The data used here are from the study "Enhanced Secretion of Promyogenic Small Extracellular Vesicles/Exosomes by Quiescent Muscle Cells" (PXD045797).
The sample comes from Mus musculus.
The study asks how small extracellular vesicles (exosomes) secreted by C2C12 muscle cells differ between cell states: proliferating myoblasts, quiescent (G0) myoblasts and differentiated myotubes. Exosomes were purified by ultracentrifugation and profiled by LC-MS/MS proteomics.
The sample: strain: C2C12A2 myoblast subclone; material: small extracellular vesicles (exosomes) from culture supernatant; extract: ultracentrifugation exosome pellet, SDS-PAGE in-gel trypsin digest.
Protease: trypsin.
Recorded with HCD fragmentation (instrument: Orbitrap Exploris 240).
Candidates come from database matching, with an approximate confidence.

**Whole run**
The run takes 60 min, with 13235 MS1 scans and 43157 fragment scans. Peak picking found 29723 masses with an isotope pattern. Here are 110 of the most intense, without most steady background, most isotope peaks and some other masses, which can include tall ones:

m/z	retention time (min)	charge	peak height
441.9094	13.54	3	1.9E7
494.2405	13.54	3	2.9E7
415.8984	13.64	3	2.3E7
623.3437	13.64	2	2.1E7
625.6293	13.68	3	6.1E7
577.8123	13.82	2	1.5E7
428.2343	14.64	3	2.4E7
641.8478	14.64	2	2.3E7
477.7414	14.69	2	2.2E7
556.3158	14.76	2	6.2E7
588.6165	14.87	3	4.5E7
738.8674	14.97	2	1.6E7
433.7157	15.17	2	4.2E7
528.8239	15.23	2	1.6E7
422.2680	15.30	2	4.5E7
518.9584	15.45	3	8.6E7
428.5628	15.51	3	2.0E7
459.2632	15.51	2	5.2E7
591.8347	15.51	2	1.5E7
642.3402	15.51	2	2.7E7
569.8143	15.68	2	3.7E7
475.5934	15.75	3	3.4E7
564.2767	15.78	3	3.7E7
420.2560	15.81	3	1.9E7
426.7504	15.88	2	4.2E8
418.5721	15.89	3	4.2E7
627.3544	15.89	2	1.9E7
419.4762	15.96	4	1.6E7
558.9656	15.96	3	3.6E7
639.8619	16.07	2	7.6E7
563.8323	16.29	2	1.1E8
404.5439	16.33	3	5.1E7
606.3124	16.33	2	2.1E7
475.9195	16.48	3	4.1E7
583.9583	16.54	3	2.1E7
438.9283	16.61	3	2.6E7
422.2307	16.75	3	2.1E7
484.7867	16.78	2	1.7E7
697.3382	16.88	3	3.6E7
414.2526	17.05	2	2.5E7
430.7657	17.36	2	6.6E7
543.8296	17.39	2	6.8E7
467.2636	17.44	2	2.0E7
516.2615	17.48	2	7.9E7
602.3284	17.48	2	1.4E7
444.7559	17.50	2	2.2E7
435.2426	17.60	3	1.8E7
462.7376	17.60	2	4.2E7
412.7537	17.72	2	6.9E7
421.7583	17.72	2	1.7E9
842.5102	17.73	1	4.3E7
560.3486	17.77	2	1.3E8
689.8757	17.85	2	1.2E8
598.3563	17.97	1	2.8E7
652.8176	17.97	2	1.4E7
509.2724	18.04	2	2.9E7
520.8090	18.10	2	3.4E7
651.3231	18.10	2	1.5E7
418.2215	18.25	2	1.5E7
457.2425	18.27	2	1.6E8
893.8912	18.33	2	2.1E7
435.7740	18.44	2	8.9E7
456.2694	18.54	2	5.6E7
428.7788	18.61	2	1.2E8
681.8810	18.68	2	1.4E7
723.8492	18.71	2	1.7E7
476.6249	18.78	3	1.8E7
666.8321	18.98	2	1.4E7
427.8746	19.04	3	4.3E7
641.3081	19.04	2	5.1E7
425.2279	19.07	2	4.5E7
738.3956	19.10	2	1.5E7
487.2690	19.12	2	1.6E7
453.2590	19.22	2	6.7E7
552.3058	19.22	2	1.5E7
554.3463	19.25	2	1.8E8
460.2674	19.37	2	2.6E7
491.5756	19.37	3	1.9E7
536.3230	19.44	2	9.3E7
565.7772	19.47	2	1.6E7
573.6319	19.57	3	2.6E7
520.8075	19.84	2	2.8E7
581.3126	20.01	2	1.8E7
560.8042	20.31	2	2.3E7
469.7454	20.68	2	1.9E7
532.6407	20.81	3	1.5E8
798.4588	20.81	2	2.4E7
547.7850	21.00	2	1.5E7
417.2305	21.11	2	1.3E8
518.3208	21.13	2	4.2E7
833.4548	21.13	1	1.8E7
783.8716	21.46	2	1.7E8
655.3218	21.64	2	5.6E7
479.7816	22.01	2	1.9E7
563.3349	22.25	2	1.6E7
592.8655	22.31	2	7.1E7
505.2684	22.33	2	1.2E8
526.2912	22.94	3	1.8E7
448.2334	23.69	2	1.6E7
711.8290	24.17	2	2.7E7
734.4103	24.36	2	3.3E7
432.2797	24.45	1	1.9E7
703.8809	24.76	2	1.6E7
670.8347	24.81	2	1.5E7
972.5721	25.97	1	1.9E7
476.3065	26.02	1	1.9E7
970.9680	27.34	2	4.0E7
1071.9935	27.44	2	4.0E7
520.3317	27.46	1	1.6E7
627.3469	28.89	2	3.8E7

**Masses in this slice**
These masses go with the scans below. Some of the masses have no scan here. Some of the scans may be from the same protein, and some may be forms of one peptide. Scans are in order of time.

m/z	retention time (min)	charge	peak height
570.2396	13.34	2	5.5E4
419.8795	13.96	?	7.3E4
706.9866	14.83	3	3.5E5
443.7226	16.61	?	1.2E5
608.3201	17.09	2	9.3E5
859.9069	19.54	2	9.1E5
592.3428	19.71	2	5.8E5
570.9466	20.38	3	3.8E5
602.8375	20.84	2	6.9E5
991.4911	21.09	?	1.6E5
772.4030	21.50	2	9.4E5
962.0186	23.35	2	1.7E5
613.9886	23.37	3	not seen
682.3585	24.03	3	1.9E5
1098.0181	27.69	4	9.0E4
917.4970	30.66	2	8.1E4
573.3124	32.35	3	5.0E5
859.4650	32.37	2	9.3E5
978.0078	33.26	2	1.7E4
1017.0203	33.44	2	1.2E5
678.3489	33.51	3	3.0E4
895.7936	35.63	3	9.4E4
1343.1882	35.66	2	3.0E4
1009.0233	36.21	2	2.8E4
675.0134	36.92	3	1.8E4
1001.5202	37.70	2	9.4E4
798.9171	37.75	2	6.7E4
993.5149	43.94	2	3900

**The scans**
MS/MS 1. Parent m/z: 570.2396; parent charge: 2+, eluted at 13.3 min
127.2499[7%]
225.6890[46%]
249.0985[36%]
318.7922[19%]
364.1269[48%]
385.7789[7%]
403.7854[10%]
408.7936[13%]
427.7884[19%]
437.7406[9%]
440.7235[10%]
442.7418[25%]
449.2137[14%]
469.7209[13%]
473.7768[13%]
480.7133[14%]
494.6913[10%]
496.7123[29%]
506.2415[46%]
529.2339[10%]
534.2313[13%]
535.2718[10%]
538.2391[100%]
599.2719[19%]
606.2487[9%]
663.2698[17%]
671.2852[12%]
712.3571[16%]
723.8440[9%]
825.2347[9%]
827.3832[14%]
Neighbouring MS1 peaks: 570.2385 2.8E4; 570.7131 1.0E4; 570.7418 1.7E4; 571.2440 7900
First choice: (-17.03)-QHDLGHM(+15.99)M(+15.99)R (0.99)
Labelled peaks:
249.0985 b2
364.1269 b3
534.2313 b5
538.2391 prec-CH4SO^2
599.2719 y5-CH4SO
606.2487 y4
663.2698 y5
671.2852 b6
712.3571 y6-CH4SO
827.3832 y7-CH4SO

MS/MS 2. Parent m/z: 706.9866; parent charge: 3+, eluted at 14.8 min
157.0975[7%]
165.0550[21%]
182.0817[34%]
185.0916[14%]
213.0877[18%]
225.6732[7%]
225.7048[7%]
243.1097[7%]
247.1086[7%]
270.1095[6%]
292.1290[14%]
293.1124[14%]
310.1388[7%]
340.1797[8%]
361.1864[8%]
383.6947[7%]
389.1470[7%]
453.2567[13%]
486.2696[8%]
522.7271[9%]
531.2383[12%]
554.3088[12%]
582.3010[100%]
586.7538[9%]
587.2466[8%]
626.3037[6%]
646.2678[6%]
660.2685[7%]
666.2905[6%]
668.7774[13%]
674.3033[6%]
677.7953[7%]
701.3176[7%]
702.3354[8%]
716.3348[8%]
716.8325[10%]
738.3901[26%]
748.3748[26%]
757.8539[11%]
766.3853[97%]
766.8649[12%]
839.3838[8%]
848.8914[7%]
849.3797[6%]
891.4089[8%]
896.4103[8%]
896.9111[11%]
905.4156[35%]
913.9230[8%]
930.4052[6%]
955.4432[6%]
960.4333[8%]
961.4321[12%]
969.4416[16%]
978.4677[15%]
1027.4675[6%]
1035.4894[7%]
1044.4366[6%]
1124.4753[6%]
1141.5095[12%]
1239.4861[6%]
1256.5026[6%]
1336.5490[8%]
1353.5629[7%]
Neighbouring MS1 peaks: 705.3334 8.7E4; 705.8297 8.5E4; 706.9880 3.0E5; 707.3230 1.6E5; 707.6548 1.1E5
First choice: RPGAAEPSPDGTTGHTYNQY (0.99)
Labelled peaks:
157.0975 int. PS-CO
182.0817 y1
185.0916 int. PS
213.0877 int. PD
243.1097 int. NQ
270.1095 int. PDG
292.1290 y2-H2O
293.1124 y2-NH3
310.1388 y2
340.1797 b7^2
383.6947 b8^2
453.2567 b5
554.3088 a6
582.3010 b6
587.2466 y4
668.7774 y12-NH3^2
701.3176 prec-NH3^3
716.3348 b15^2
716.8325 b15^2 iso1
738.3901 a8
748.3748 b8-H2O
757.8539 b16-H2O^2
766.3853 b8
766.8649 b16^2
839.3838 b17-H2O^2
896.4103 b18-H2O^2
896.9111 b18-NH3^2
905.4156 b18^2
960.4333 b19-H2O^2
961.4321 b10-NH3
969.4416 b19^2
978.4677 b10
1035.4894 b11
1124.4753 y10-NH3
1141.5095 y10
1239.4861 y11-NH3
1256.5026 y11
1336.5490 y12-NH3
1353.5629 y12

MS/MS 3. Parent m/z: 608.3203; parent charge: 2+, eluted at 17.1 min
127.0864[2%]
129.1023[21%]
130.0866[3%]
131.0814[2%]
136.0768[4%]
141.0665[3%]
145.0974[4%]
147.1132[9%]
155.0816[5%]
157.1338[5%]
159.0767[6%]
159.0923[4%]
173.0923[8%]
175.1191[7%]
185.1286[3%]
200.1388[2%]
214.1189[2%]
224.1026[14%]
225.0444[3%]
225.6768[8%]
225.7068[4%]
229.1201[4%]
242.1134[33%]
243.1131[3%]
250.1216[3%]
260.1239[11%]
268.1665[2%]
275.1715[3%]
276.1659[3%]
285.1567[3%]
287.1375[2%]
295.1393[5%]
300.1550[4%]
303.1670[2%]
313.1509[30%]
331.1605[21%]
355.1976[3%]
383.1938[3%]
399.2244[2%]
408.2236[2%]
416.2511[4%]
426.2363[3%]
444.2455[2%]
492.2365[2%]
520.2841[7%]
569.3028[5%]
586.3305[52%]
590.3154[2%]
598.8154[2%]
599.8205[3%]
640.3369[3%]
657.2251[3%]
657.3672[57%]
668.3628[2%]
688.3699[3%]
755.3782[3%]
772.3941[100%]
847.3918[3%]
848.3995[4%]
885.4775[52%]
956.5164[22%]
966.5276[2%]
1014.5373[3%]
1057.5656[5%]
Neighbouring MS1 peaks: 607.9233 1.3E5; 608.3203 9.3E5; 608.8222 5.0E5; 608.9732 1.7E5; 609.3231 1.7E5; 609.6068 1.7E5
First choice: ASTAIDAPSNLR (0.99)
Labelled peaks:
131.0814 a2
141.0665 b2-H2O
145.0974 int. TA-CO
155.0816 int. TA-H2O
157.1338 int. AI-CO
159.0767 b2
173.0923 int. TA
175.1191 y1
185.1286 int. AI
229.1201 int. ID
242.1134 b3-H2O
260.1239 b3
300.1550 int. AID
303.1670 a4
313.1509 b4-H2O
331.1605 b4
416.2511 a5
426.2363 b5-H2O
444.2455 b5
520.2841 y10-H2O^2
569.3028 y5-NH3
586.3305 y5
640.3369 y6-NH3
657.3672 y6
772.3941 y7
885.4775 y8
956.5164 y9
1057.5656 y10

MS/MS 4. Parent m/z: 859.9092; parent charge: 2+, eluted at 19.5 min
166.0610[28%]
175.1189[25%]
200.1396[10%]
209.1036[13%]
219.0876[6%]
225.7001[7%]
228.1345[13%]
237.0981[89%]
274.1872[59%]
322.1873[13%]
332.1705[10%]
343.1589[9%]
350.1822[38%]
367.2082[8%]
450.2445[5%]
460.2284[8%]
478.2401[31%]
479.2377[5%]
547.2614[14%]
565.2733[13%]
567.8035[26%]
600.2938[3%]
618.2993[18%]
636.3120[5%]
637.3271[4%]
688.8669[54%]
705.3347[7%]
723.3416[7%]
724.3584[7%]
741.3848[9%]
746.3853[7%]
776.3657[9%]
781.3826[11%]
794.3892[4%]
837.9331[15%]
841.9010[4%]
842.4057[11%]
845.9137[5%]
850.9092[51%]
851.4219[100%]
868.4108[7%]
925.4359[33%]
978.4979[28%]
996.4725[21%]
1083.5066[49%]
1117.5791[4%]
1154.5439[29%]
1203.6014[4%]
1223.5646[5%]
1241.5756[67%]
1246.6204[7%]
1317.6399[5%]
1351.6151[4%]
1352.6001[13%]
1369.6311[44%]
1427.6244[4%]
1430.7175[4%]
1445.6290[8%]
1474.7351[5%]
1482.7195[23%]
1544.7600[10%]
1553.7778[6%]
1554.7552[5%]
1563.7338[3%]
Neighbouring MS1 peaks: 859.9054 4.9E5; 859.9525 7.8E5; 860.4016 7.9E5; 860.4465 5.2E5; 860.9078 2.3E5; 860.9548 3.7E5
First choice: (+27.99)-HALQSASAGSGSFTDVR (0.90)
Labelled peaks:
166.0610 b1
175.1189 y1
209.1036 a2
219.0876 b2-H2O
237.0981 b2
274.1872 y2
322.1873 a3
332.1705 b3-H2O
350.1822 b3
450.2445 a4
460.2284 b4-H2O
478.2401 b4
547.2614 b5-H2O
565.2733 b5
618.2993 b6-H2O
636.3120 b6
637.3271 y5
705.3347 b7-H2O
723.3416 b7
724.3584 y6
776.3657 b8-H2O
781.3826 y7
850.9092 prec-H2O^2
868.4108 y8
925.4359 y9
996.4725 y10
1083.5066 y11
1154.5439 y12
1223.5646 y13-H2O
1241.5756 y13
1351.6151 y14-H2O
1352.6001 y14-NH3
1369.6311 y14
1427.6244 b15-H2O
1445.6290 b15
1482.7195 y15

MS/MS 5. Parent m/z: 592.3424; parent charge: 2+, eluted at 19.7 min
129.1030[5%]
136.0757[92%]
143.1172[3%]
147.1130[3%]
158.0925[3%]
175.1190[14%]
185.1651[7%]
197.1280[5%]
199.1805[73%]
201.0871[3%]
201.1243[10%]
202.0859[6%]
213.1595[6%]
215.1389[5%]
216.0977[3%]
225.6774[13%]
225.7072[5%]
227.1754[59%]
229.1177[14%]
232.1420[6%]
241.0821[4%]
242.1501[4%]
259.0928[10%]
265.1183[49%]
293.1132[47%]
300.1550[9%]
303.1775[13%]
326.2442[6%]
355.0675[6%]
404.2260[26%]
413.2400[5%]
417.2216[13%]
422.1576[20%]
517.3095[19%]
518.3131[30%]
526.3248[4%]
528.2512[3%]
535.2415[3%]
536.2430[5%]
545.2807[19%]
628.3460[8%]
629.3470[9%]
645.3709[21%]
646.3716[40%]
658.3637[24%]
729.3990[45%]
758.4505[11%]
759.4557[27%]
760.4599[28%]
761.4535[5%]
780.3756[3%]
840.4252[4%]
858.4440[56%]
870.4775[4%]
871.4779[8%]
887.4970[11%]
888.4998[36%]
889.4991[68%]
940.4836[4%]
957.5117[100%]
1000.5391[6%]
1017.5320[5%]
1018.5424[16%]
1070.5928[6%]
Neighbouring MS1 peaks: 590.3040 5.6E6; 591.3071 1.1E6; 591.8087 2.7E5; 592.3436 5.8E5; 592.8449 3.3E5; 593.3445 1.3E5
First choice: IIVEALQNQR (0.99)
Labelled peaks:
158.0925 y1-NH3
175.1190 y1
199.1805 a2
227.1754 b2
300.1550 int. VEA
303.1775 y2
326.2442 b3
413.2400 int. IVEA
417.2216 y3
526.3248 b5
528.2512 y4-NH3
545.2807 y4
658.3637 y5
729.3990 y6
840.4252 y7-H2O
858.4440 y7
940.4836 y8-NH3
957.5117 y8
1070.5928 y9

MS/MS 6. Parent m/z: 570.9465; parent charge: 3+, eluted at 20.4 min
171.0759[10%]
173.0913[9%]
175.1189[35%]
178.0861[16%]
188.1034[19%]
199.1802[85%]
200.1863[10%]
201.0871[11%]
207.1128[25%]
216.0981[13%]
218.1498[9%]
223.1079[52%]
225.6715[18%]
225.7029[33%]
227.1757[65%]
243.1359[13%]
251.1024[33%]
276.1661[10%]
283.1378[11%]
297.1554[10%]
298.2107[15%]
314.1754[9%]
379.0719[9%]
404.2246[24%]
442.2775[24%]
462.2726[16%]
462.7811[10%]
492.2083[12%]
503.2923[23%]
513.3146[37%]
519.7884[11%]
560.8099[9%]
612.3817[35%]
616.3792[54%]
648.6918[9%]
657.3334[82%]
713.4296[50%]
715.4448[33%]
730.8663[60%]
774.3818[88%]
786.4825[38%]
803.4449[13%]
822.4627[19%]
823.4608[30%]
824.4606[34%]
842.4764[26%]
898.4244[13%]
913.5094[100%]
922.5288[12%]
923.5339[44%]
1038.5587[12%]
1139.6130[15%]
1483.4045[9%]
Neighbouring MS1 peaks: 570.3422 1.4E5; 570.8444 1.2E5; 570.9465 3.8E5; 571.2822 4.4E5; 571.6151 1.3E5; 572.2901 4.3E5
First choice: YSFC(+71.04)TDHAVLVQTR (0.99)
Labelled peaks:
175.1189 y1
223.1079 a2
251.1024 b2
276.1661 y2
404.2246 y3
462.2726 y8^2
503.2923 y4
519.7884 y9^2
616.3792 y5
657.3334 y11^2
715.4448 y6
730.8663 y12^2
774.3818 y13^2
786.4825 y7
923.5339 y8
1038.5587 y9
1139.6130 y10

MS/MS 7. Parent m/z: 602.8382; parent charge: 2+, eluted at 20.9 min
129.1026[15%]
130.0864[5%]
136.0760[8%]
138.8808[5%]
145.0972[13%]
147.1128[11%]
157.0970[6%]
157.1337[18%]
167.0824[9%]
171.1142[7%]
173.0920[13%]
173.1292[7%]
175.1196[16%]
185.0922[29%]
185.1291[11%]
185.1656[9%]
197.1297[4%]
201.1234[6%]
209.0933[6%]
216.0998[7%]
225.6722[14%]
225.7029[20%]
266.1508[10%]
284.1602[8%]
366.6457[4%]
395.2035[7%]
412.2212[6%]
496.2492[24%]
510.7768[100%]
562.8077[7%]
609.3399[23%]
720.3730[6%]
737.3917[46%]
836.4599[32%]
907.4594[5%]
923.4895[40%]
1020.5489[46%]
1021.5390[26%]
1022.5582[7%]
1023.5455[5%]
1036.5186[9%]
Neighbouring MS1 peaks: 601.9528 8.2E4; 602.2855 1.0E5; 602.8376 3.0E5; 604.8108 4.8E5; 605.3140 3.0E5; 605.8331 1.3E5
First choice: IAPSVQLTGYR (0.99)
Labelled peaks:
136.0760 Y immonium
157.0970 int. PS-CO
157.1337 a2
167.0824 int. PS-H2O
175.1196 y1
185.0922 int. PS
185.1291 b2
266.1508 int. PSV-H2O
284.1602 int. PSV
395.2035 y3
412.2212 int. PSVQ
496.2492 y4
510.7768 y9^2
609.3399 y5
720.3730 y6-NH3
737.3917 y6
836.4599 y7
923.4895 y8
1020.5489 y9

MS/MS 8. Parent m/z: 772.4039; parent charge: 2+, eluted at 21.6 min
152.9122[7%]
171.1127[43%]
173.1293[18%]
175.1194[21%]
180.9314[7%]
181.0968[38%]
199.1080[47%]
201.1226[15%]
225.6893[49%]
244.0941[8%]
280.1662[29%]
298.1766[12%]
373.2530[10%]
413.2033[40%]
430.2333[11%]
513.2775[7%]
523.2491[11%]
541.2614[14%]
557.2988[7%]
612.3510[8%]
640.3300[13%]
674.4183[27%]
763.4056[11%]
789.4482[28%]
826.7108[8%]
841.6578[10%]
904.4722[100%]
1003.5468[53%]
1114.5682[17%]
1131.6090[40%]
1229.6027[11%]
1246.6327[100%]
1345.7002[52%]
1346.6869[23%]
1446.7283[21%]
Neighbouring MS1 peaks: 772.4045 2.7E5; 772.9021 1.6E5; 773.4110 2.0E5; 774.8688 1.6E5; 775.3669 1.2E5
First choice: PTVDQVDDTSIVVR (0.99)
Labelled peaks:
171.1127 a2
173.1293 int. TV-CO
175.1194 y1
181.0968 b2-H2O
199.1080 b2
201.1226 int. TV
244.0941 int. DQ
280.1662 b3-H2O
298.1766 b3
373.2530 y3
413.2033 b4
523.2491 b5-H2O
541.2614 b5
557.2988 y10-H2O^2
640.3300 b6
674.4183 y6
763.4056 prec-H2O^2
789.4482 y7
904.4722 y8
1003.5468 y9
1114.5682 y10-NH3
1131.6090 y10
1229.6027 y11-NH3
1246.6327 y11
1345.7002 y12
1446.7283 y13

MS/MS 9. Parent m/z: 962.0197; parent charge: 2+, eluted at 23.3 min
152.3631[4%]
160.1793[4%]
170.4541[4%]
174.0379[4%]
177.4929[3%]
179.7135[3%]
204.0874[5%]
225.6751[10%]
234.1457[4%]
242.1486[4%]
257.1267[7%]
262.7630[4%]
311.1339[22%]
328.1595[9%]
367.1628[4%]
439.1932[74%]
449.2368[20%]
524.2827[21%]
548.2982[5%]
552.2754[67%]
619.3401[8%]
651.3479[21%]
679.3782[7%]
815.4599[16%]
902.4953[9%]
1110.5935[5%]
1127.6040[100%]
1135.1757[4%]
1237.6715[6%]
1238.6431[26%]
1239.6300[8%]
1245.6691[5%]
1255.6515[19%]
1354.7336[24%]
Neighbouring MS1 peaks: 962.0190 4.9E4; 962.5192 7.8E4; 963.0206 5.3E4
First choice: QAQQIVQPQSPVAVSQSK (0.99)
Labelled peaks:
234.1457 y2
242.1486 int. QI
311.1339 b3-NH3
328.1595 b3
439.1932 b4-NH3
449.2368 y4
548.2982 y5
552.2754 b5-NH3
619.3401 y6
651.3479 b6-NH3
815.4599 y8
902.4953 y9
1110.5935 y11-NH3
1127.6040 y11
1237.6715 y12-H2O
1238.6431 y12-NH3
1255.6515 y12
1354.7336 y13

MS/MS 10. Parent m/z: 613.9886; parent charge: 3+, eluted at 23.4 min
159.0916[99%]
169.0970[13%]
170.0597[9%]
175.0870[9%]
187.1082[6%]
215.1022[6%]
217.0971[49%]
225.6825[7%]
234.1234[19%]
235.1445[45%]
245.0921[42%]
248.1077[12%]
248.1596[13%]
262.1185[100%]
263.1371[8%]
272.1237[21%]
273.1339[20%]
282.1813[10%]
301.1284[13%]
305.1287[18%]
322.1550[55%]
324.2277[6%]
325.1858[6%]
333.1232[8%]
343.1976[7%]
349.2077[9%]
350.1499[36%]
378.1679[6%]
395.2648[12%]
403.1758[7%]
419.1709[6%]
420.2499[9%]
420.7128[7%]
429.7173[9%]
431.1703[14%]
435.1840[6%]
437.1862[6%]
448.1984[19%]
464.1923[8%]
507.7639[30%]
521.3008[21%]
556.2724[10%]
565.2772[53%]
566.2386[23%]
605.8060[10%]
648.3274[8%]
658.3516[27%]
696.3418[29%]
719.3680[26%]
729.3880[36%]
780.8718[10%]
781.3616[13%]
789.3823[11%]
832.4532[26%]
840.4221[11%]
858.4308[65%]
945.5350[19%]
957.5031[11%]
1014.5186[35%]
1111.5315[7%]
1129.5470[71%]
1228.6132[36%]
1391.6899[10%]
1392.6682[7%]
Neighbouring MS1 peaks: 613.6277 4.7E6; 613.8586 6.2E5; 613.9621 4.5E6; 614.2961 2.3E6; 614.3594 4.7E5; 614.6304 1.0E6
First choice: VRPTKEDTSPRPAEEK (0.60)
Labelled peaks:
507.7639 b9^2
565.2772 y10^2
729.3880 y6
1014.5186 b9
1111.5315 y10-H2O
1129.5470 y10

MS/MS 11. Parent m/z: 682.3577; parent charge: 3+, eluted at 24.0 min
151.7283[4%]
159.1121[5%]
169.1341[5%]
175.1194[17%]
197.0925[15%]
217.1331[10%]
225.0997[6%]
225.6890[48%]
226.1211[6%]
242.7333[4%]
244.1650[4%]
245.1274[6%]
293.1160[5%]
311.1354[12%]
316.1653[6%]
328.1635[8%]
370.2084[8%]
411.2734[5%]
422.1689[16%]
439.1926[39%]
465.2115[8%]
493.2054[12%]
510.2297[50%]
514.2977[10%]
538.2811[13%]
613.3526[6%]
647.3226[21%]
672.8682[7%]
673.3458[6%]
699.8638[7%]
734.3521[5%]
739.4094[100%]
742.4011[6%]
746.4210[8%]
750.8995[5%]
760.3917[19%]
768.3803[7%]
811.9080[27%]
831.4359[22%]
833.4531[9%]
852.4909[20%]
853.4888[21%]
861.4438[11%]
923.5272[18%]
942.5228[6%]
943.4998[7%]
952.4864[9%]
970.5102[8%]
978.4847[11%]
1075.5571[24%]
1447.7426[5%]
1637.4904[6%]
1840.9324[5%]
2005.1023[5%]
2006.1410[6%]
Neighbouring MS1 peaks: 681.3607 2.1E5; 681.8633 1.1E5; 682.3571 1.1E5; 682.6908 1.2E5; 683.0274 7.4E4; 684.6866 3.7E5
First choice: (-17.03)-QVLVSHVSHPFALTQQDR (0.99)
Labelled peaks:
175.1194 y1
316.1653 int. PFA
538.2811 y9^2
647.3226 y5
699.8638 y12^2
746.4210 b7
760.3917 y6
768.3803 y13^2
811.9080 y14^2
831.4359 y7
833.4531 b8
861.4438 y15^2
942.5228 a9
952.4864 b9-H2O
970.5102 b9
1075.5571 y9

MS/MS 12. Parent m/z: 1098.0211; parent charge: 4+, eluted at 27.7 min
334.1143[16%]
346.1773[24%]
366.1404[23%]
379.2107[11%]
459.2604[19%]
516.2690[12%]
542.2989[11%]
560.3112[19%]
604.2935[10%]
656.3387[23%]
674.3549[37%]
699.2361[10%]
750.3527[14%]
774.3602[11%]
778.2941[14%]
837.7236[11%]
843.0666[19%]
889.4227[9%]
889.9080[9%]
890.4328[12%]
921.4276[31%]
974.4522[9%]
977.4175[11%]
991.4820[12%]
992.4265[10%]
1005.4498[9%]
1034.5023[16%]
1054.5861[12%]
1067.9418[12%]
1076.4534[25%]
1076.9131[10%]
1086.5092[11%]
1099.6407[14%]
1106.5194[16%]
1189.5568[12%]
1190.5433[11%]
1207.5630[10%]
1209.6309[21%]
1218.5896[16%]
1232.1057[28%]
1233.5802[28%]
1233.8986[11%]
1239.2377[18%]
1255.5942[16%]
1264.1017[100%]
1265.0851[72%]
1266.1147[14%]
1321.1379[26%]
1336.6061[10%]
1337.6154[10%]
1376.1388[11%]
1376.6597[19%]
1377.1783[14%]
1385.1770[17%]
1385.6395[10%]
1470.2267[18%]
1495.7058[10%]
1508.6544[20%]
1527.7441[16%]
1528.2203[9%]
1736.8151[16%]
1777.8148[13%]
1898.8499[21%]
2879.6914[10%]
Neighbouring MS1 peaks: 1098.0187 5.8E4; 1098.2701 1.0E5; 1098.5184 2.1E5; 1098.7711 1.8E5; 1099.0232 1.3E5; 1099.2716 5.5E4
First choice: TPFITNPGYDTEN(+0.98)GIQLPGTTHQQPSVGQQM(+15.99)IFEEHGFR (0.35); or TPFITNPGYDTENGIQLPGTTHQQPSVGQQM(+15.99)IFEEHGFR isolated at M+1 (0.30); or TPFITNPGYDTENGIQ(+0.98)LPGTTHQQPSVGQQM(+15.99)IFEEHGFR (0.10)
Labelled peaks for the leading candidate:
346.1773 b3
379.2107 y3
459.2604 b4
516.2690 y4
542.2989 b5-H2O
560.3112 b5
656.3387 b6-H2O
674.3549 b6
774.3602 y6
843.0666 y22^3
889.4227 y15^2
921.4276 y7
974.4522 b9-NH3
991.4820 b9
1034.5023 y8
1106.5194 b10
1189.5568 b11-H2O
1190.5433 b11-NH3
1207.5630 b11
1233.5802 b23-H2O^2
1239.2377 y33^3
1255.5942 y22-NH3^2
1264.1017 y22^2
1336.6061 b12
1337.6154 b36^3
1376.1388 y24-NH3^2
1508.6544 b14
1777.8148 y15

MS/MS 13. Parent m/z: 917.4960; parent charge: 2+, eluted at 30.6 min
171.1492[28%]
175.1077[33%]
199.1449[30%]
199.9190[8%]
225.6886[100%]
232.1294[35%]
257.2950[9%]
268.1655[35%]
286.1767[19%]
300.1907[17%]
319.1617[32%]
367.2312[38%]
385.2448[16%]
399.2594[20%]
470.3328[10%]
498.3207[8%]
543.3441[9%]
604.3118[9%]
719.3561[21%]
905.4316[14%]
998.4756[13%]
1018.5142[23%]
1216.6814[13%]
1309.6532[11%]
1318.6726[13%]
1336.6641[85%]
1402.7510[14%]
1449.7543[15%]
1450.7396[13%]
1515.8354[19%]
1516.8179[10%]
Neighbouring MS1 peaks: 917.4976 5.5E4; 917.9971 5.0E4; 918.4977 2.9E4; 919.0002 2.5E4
First choice: not identified

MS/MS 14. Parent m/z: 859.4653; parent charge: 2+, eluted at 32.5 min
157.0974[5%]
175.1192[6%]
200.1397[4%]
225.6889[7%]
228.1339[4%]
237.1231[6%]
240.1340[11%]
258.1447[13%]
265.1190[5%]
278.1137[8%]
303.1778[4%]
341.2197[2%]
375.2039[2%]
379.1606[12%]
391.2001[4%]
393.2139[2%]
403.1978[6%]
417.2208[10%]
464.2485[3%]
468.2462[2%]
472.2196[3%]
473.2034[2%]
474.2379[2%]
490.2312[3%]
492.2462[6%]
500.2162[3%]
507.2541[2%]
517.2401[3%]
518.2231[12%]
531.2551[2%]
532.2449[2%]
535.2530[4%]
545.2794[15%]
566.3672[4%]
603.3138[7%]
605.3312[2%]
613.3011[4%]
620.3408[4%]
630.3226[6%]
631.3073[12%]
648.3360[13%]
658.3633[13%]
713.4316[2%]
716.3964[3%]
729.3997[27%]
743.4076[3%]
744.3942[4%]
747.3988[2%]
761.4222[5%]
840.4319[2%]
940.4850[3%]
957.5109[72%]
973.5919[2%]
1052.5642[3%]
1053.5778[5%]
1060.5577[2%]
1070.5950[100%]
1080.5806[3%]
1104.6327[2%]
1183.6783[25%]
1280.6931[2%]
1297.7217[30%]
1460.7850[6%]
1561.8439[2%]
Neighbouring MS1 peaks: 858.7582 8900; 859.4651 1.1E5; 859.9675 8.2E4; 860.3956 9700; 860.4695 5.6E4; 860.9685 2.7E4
Against scan 5, this peptide measures about 534.25 Da heavier. Shared peaks include that scan's y1, y2, y3, y4, y5, y6, y8 and y9. Moved by the same mass: scan 5's b2 to 761.4222 (b7 here).
First choice: GVTYNIIVEALQNQR (0.99)
Labelled peaks:
157.0974 b2
175.1192 y1
200.1397 int. NI-CO
228.1339 int. NI
237.1231 int. TY-CO
240.1340 b3-H2O
258.1447 b3
265.1190 int. TY
278.1137 int. YN
303.1778 y2
341.2197 int. NII
379.1606 int. TYN
391.2001 int. YNI
403.1978 b4-H2O
417.2208 y3
492.2462 int. TYNI
507.2541 a5
517.2401 b5-H2O
518.2231 b5-NH3
535.2530 b5
545.2794 y4
620.3408 a6
630.3226 b6-H2O
631.3073 b6-NH3
648.3360 b6
658.3633 y5
729.3997 y6
743.4076 b7-H2O
744.3942 b7-NH3
761.4222 b7
840.4319 y7-H2O
940.4850 y8-NH3
957.5109 y8
1053.5778 y9-NH3
1070.5950 y9
1183.6783 y10
1280.6931 y11-NH3
1297.7217 y11
1460.7850 y12
1561.8439 y13

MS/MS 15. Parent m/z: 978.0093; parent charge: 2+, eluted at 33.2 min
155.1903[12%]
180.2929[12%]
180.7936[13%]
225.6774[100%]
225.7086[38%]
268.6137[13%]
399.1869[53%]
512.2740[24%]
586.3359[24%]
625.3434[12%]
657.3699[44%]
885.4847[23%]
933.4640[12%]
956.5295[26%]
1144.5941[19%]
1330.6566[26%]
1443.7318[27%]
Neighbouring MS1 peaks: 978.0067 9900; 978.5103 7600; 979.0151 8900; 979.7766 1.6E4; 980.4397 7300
First choice: (+27.99)-SSPVIIDASTAIDAPSNLR (0.40)
Labelled peaks:
399.1869 b4
512.2740 b5
586.3359 y5
625.3434 b6
657.3699 y6
885.4847 y8
956.5295 y9
1144.5941 y11
1330.6566 y13
1443.7318 y14

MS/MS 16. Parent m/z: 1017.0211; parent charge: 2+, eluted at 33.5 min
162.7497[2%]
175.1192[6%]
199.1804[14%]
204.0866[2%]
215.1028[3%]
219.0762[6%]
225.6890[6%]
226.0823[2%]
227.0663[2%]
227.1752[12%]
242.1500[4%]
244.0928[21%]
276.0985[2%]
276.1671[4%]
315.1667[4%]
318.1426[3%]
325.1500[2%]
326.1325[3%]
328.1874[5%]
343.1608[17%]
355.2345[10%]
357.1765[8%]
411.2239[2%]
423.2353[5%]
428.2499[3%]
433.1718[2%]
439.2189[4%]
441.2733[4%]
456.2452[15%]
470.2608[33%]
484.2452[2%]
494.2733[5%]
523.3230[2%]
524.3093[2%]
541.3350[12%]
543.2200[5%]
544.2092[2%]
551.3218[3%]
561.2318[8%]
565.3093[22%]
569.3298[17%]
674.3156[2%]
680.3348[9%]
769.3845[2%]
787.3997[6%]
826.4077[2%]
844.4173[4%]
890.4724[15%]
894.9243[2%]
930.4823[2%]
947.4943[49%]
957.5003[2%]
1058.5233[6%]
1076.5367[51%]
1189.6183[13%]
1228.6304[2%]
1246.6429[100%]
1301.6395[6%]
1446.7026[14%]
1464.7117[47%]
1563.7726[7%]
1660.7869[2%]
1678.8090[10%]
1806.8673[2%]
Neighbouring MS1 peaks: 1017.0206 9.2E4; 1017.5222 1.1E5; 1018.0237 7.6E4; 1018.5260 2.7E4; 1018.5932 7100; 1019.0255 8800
First choice: LIQDVW(+31.99)GIEGPIDAAFTR (0.90)
Labelled peaks:
175.1192 y1
199.1804 a2
215.1028 int. DV
227.1752 b2
242.1500 int. IQ
244.0928 int. QD
276.0985 int. W(+31.99)G
276.1671 y2
318.1426 int. VW(+31.99)
343.1608 int. QDV
355.2345 b3
357.1765 int. IQD
423.2353 y3
433.1718 int. DVW(+31.99)
456.2452 int. IQDV
470.2608 b4
494.2733 y4
541.3350 a5
551.3218 b5-H2O
561.2318 int. QDVW(+31.99)
565.3093 y5
569.3298 b5
680.3348 y6
769.3845 b6-H2O
787.3997 b6
826.4077 b7-H2O
844.4173 b7
890.4724 y8
894.9243 y16-H2O^2
947.4943 y9
957.5003 b8
1058.5233 y10-H2O
1076.5367 y10
1189.6183 y11
1228.6304 y12-H2O
1246.6429 y12
1446.7026 y13-H2O
1464.7117 y13
1563.7726 y14
1660.7869 y15-H2O
1678.8090 y15
1806.8673 y16

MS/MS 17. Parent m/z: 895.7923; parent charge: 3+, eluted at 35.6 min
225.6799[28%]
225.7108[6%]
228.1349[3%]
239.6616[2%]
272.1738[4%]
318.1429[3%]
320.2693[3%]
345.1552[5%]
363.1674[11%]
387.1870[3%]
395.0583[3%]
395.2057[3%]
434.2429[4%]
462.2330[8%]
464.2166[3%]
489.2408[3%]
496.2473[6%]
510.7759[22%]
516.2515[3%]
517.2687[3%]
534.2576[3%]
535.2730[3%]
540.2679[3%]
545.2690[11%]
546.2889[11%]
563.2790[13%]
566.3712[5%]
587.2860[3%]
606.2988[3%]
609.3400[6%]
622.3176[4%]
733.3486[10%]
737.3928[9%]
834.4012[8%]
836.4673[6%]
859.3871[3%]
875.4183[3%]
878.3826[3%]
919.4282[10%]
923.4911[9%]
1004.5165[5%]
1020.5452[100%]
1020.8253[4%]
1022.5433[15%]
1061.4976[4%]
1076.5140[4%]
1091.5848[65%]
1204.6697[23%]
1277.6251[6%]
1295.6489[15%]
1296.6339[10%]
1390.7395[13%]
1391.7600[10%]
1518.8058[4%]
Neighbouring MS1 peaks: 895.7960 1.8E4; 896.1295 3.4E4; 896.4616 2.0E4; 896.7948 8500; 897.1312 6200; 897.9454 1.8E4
Relative to scan 7, the neutral mass is about 1480.69 Da heavier. Shared peaks include that scan's y3, y4, y5, y6, y7, y8, y9 and y9^2.
First choice: FSQVTPTSFTAQWIAPSVQLTGYR (0.99)
Labelled peaks:
228.1349 int. QV
345.1552 b3-H2O
363.1674 b3
387.1870 int. TPTS
395.2057 y3
462.2330 b4
496.2473 y4
510.7759 y9^2
534.2576 int. PTSFT
545.2690 b5-H2O
546.2889 y10^2
563.2790 b5
609.3400 y5
737.3928 y6
836.4673 y7
923.4911 y8
1004.5165 y18-H2O^2
1020.5452 y9
1091.5848 y10
1204.6697 y11
1277.6251 b12-H2O
1295.6489 b12
1390.7395 y12
1518.8058 y13

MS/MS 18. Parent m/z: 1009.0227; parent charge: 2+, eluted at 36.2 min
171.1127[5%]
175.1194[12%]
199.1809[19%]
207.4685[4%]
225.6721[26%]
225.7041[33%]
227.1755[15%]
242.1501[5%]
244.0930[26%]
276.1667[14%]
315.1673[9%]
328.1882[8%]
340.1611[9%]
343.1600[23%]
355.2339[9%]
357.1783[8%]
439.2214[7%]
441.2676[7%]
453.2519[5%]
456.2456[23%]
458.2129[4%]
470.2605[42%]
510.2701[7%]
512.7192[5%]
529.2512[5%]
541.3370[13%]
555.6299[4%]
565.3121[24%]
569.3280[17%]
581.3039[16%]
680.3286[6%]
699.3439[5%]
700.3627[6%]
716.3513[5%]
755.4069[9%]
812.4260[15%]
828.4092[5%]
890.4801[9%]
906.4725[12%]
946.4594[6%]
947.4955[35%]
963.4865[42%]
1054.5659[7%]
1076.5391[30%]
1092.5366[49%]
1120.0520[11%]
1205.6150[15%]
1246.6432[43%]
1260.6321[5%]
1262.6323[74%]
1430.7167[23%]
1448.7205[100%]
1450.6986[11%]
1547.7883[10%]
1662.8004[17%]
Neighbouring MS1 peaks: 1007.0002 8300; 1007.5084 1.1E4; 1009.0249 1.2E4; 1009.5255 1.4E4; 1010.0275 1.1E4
Relative to scan 16, this peptide measures about 16.00 Da lighter. Recurring here: that scan's b2, b3, b4, b5, y1, y2, y5 and y6. Shifted by that mass: scan 16's y13 to 1448.7205, y14 to 1547.7883, y15 to 1662.8004.
First choice: LIQDVWGIEGP(+15.99)IDAAFTR (0.55)
Labelled peaks:
171.1127 int. GI
175.1194 y1
199.1809 a2
227.1755 b2
242.1501 int. IQ
244.0930 int. QD
276.1667 y2
343.1600 int. QDV
355.2339 b3
357.1783 int. IQD
456.2456 int. IQDV
470.2605 b4
541.3370 a5
565.3121 y5
569.3280 b5
680.3286 y6
716.3513 y13-NH3^2
755.4069 b6
812.4260 b7
906.4725 y8
946.4594 y9-NH3
963.4865 y9
1054.5659 b9
1092.5366 y10
1205.6150 y11
1262.6323 y12
1430.7167 y13-H2O
1448.7205 y13
1547.7883 y14
1662.8004 y15

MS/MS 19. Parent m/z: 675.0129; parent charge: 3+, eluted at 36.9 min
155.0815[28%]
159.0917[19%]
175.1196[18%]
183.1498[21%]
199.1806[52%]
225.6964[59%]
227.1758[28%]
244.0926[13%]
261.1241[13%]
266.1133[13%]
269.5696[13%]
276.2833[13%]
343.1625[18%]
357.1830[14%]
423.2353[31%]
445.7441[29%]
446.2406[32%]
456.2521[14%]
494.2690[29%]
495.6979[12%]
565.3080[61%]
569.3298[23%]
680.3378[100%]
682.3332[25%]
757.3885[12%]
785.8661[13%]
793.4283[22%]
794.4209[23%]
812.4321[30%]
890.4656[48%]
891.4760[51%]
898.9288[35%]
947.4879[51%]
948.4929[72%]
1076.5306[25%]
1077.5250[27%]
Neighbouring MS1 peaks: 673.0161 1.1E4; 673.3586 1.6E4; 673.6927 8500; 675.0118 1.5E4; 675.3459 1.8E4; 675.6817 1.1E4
First choice: unknown

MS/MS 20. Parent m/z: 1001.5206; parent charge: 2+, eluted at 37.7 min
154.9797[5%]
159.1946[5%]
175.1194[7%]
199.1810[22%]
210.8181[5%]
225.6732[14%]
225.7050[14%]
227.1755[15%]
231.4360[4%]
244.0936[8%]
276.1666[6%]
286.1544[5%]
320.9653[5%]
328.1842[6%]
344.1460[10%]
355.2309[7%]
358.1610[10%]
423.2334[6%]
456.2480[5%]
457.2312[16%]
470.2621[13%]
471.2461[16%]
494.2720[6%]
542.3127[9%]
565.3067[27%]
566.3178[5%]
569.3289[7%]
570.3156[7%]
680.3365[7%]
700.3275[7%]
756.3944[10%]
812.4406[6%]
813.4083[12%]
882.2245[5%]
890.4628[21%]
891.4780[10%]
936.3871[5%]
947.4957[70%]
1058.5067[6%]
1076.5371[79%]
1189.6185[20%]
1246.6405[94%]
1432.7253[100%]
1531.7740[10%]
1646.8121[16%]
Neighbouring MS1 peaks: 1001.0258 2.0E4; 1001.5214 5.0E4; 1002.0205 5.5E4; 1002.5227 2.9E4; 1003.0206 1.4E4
First choice: LIQDVWGIEGPIDAAFTR isolated at M+1 (0.60); or LIQ(+0.98)DVWGIEGPIDAAFTR (0.30)
Labelled peaks for the leading candidate:
175.1194 y1
199.1810 a2
227.1755 b2
244.0936 int. QD
276.1666 y2
286.1544 int. VW
355.2309 b3
423.2334 y3
456.2480 int. IQDV
470.2621 b4
494.2720 y4
565.3067 y5
569.3289 b5
680.3365 y6
812.4406 b7
890.4628 y8
947.4957 y9
1076.5371 y10
1189.6185 y11
1246.6405 y12
1432.7253 y13
1531.7740 y14
1646.8121 y15

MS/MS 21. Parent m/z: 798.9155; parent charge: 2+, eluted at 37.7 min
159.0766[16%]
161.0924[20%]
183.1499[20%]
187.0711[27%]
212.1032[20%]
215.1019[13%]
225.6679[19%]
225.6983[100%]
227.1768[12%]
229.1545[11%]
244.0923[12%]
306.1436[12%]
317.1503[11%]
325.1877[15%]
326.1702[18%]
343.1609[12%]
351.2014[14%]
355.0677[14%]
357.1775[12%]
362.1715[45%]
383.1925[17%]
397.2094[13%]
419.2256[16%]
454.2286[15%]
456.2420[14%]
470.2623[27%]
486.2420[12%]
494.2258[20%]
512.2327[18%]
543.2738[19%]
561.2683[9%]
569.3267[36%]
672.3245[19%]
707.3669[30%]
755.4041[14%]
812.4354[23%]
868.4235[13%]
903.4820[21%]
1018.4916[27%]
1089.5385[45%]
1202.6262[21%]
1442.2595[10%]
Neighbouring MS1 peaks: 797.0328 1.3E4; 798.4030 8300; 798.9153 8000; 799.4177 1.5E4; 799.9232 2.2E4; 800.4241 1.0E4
Against scan 16, the neutral mass is about 436.21 Da lighter. Recurring here: that scan's b2, b4 and b5.
First choice: LIQDVWGIEGPIDAA (0.99)
Labelled peaks:
161.0924 y2
227.1768 b2
470.2623 b4
543.2738 y6
569.3267 b5
672.3245 y7
755.4041 b6
812.4354 b7

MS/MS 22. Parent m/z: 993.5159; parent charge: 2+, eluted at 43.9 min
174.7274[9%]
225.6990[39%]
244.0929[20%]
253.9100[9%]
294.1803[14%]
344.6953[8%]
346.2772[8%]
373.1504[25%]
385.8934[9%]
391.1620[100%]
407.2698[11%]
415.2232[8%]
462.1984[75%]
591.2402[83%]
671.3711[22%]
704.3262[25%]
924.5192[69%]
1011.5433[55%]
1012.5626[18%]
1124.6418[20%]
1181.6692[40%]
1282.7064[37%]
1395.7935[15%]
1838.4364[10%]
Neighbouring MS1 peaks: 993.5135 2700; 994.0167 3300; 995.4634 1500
First choice: (+27.99)-NTFAEITGLSPGVTYLFK (0.90)
Labelled peaks:
244.0929 b2
294.1803 y2
373.1504 b3-H2O
391.1620 b3
407.2698 y3
462.1984 b4
591.2402 b5
671.3711 y5
704.3262 b6
924.5192 y8
1011.5433 y9
1124.6418 y10
1181.6692 y11
1282.7064 y12
1395.7935 y13

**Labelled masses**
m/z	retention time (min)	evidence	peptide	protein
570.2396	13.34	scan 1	(-17.03)-QHDLGHM(+15.99)M(+15.99)R	Fn1
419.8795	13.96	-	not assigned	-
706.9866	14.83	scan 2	RPGAAEPSPDGTTGHTYNQY	Fn1
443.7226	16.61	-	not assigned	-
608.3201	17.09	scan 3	ASTAIDAPSNLR	Fn1
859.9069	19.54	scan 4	(+27.99)-HALQSASAGSGSFTDVR	Fn1
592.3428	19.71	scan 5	IIVEALQNQR	Fn1
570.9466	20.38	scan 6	YSFC(+71.04)TDHAVLVQTR	Fn1
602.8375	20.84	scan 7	IAPSVQLTGYR	Fn1
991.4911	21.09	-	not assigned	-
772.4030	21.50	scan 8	PTVDQVDDTSIVVR	Fn1
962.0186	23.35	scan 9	QAQQIVQPQSPVAVSQSK	Fn1
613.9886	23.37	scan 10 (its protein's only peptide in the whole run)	VRPTKEDTSPRPAEEK (uncertain)	H1-7, if the peptide is right (rests on one peptide)
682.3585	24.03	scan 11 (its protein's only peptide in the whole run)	(-17.03)-QVLVSHVSHPFALTQQDR	Lrp4 (rests on one peptide)
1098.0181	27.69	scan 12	TPFITNPGYDTEN(+0.98)GIQLPGTTHQQPSVGQQM(+15.99)IFEEHGFR (only a guess)	Fn1, if the peptide is right
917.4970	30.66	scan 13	not assigned	-
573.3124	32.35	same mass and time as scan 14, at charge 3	GVTYNIIVEALQNQR	Fn1
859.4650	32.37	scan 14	GVTYNIIVEALQNQR	Fn1
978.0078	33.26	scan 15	(+27.99)-SSPVIIDASTAIDAPSNLR (only a guess)	Fn1, if the peptide is right
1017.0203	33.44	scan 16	LIQDVW(+31.99)GIEGPIDAAFTR	Vtn
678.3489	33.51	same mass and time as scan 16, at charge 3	LIQDVW(+31.99)GIEGPIDAAFTR	Vtn
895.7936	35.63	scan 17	FSQVTPTSFTAQWIAPSVQLTGYR	Fn1
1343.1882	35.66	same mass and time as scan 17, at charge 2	FSQVTPTSFTAQWIAPSVQLTGYR	Fn1
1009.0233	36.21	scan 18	LIQDVWGIEGP(+15.99)IDAAFTR (uncertain)	Vtn, if the peptide is right
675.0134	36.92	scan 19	not assigned	-
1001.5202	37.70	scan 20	LIQDVWGIEGPIDAAFTR isolated at M+1 (uncertain)	Vtn
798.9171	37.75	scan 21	LIQDVWGIEGPIDAA	Vtn
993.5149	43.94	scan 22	(+27.99)-NTFAEITGLSPGVTYLFK	Fn1

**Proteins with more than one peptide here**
- Scans 1, 2, 3, 4, 5, 6, 7, 8, 9, 14, 17 and 22: 12 peptides of Fibronectin (Fn1, P11276). These scans cover residues 33-50, 274-290, 398-411, 487-495, 816-829, 958-975, 1820-1843, 1989-2000, 2255-2269 and 2425-2444 of its 2477 residues. Scans 12 and 15 may belong here too.
- Scans 16, 20 and 21: 2 peptides of Vitronectin (Vtn, P29788). These scans cover residues 194-211 of its 478 residues. Scan 18 may belong here too.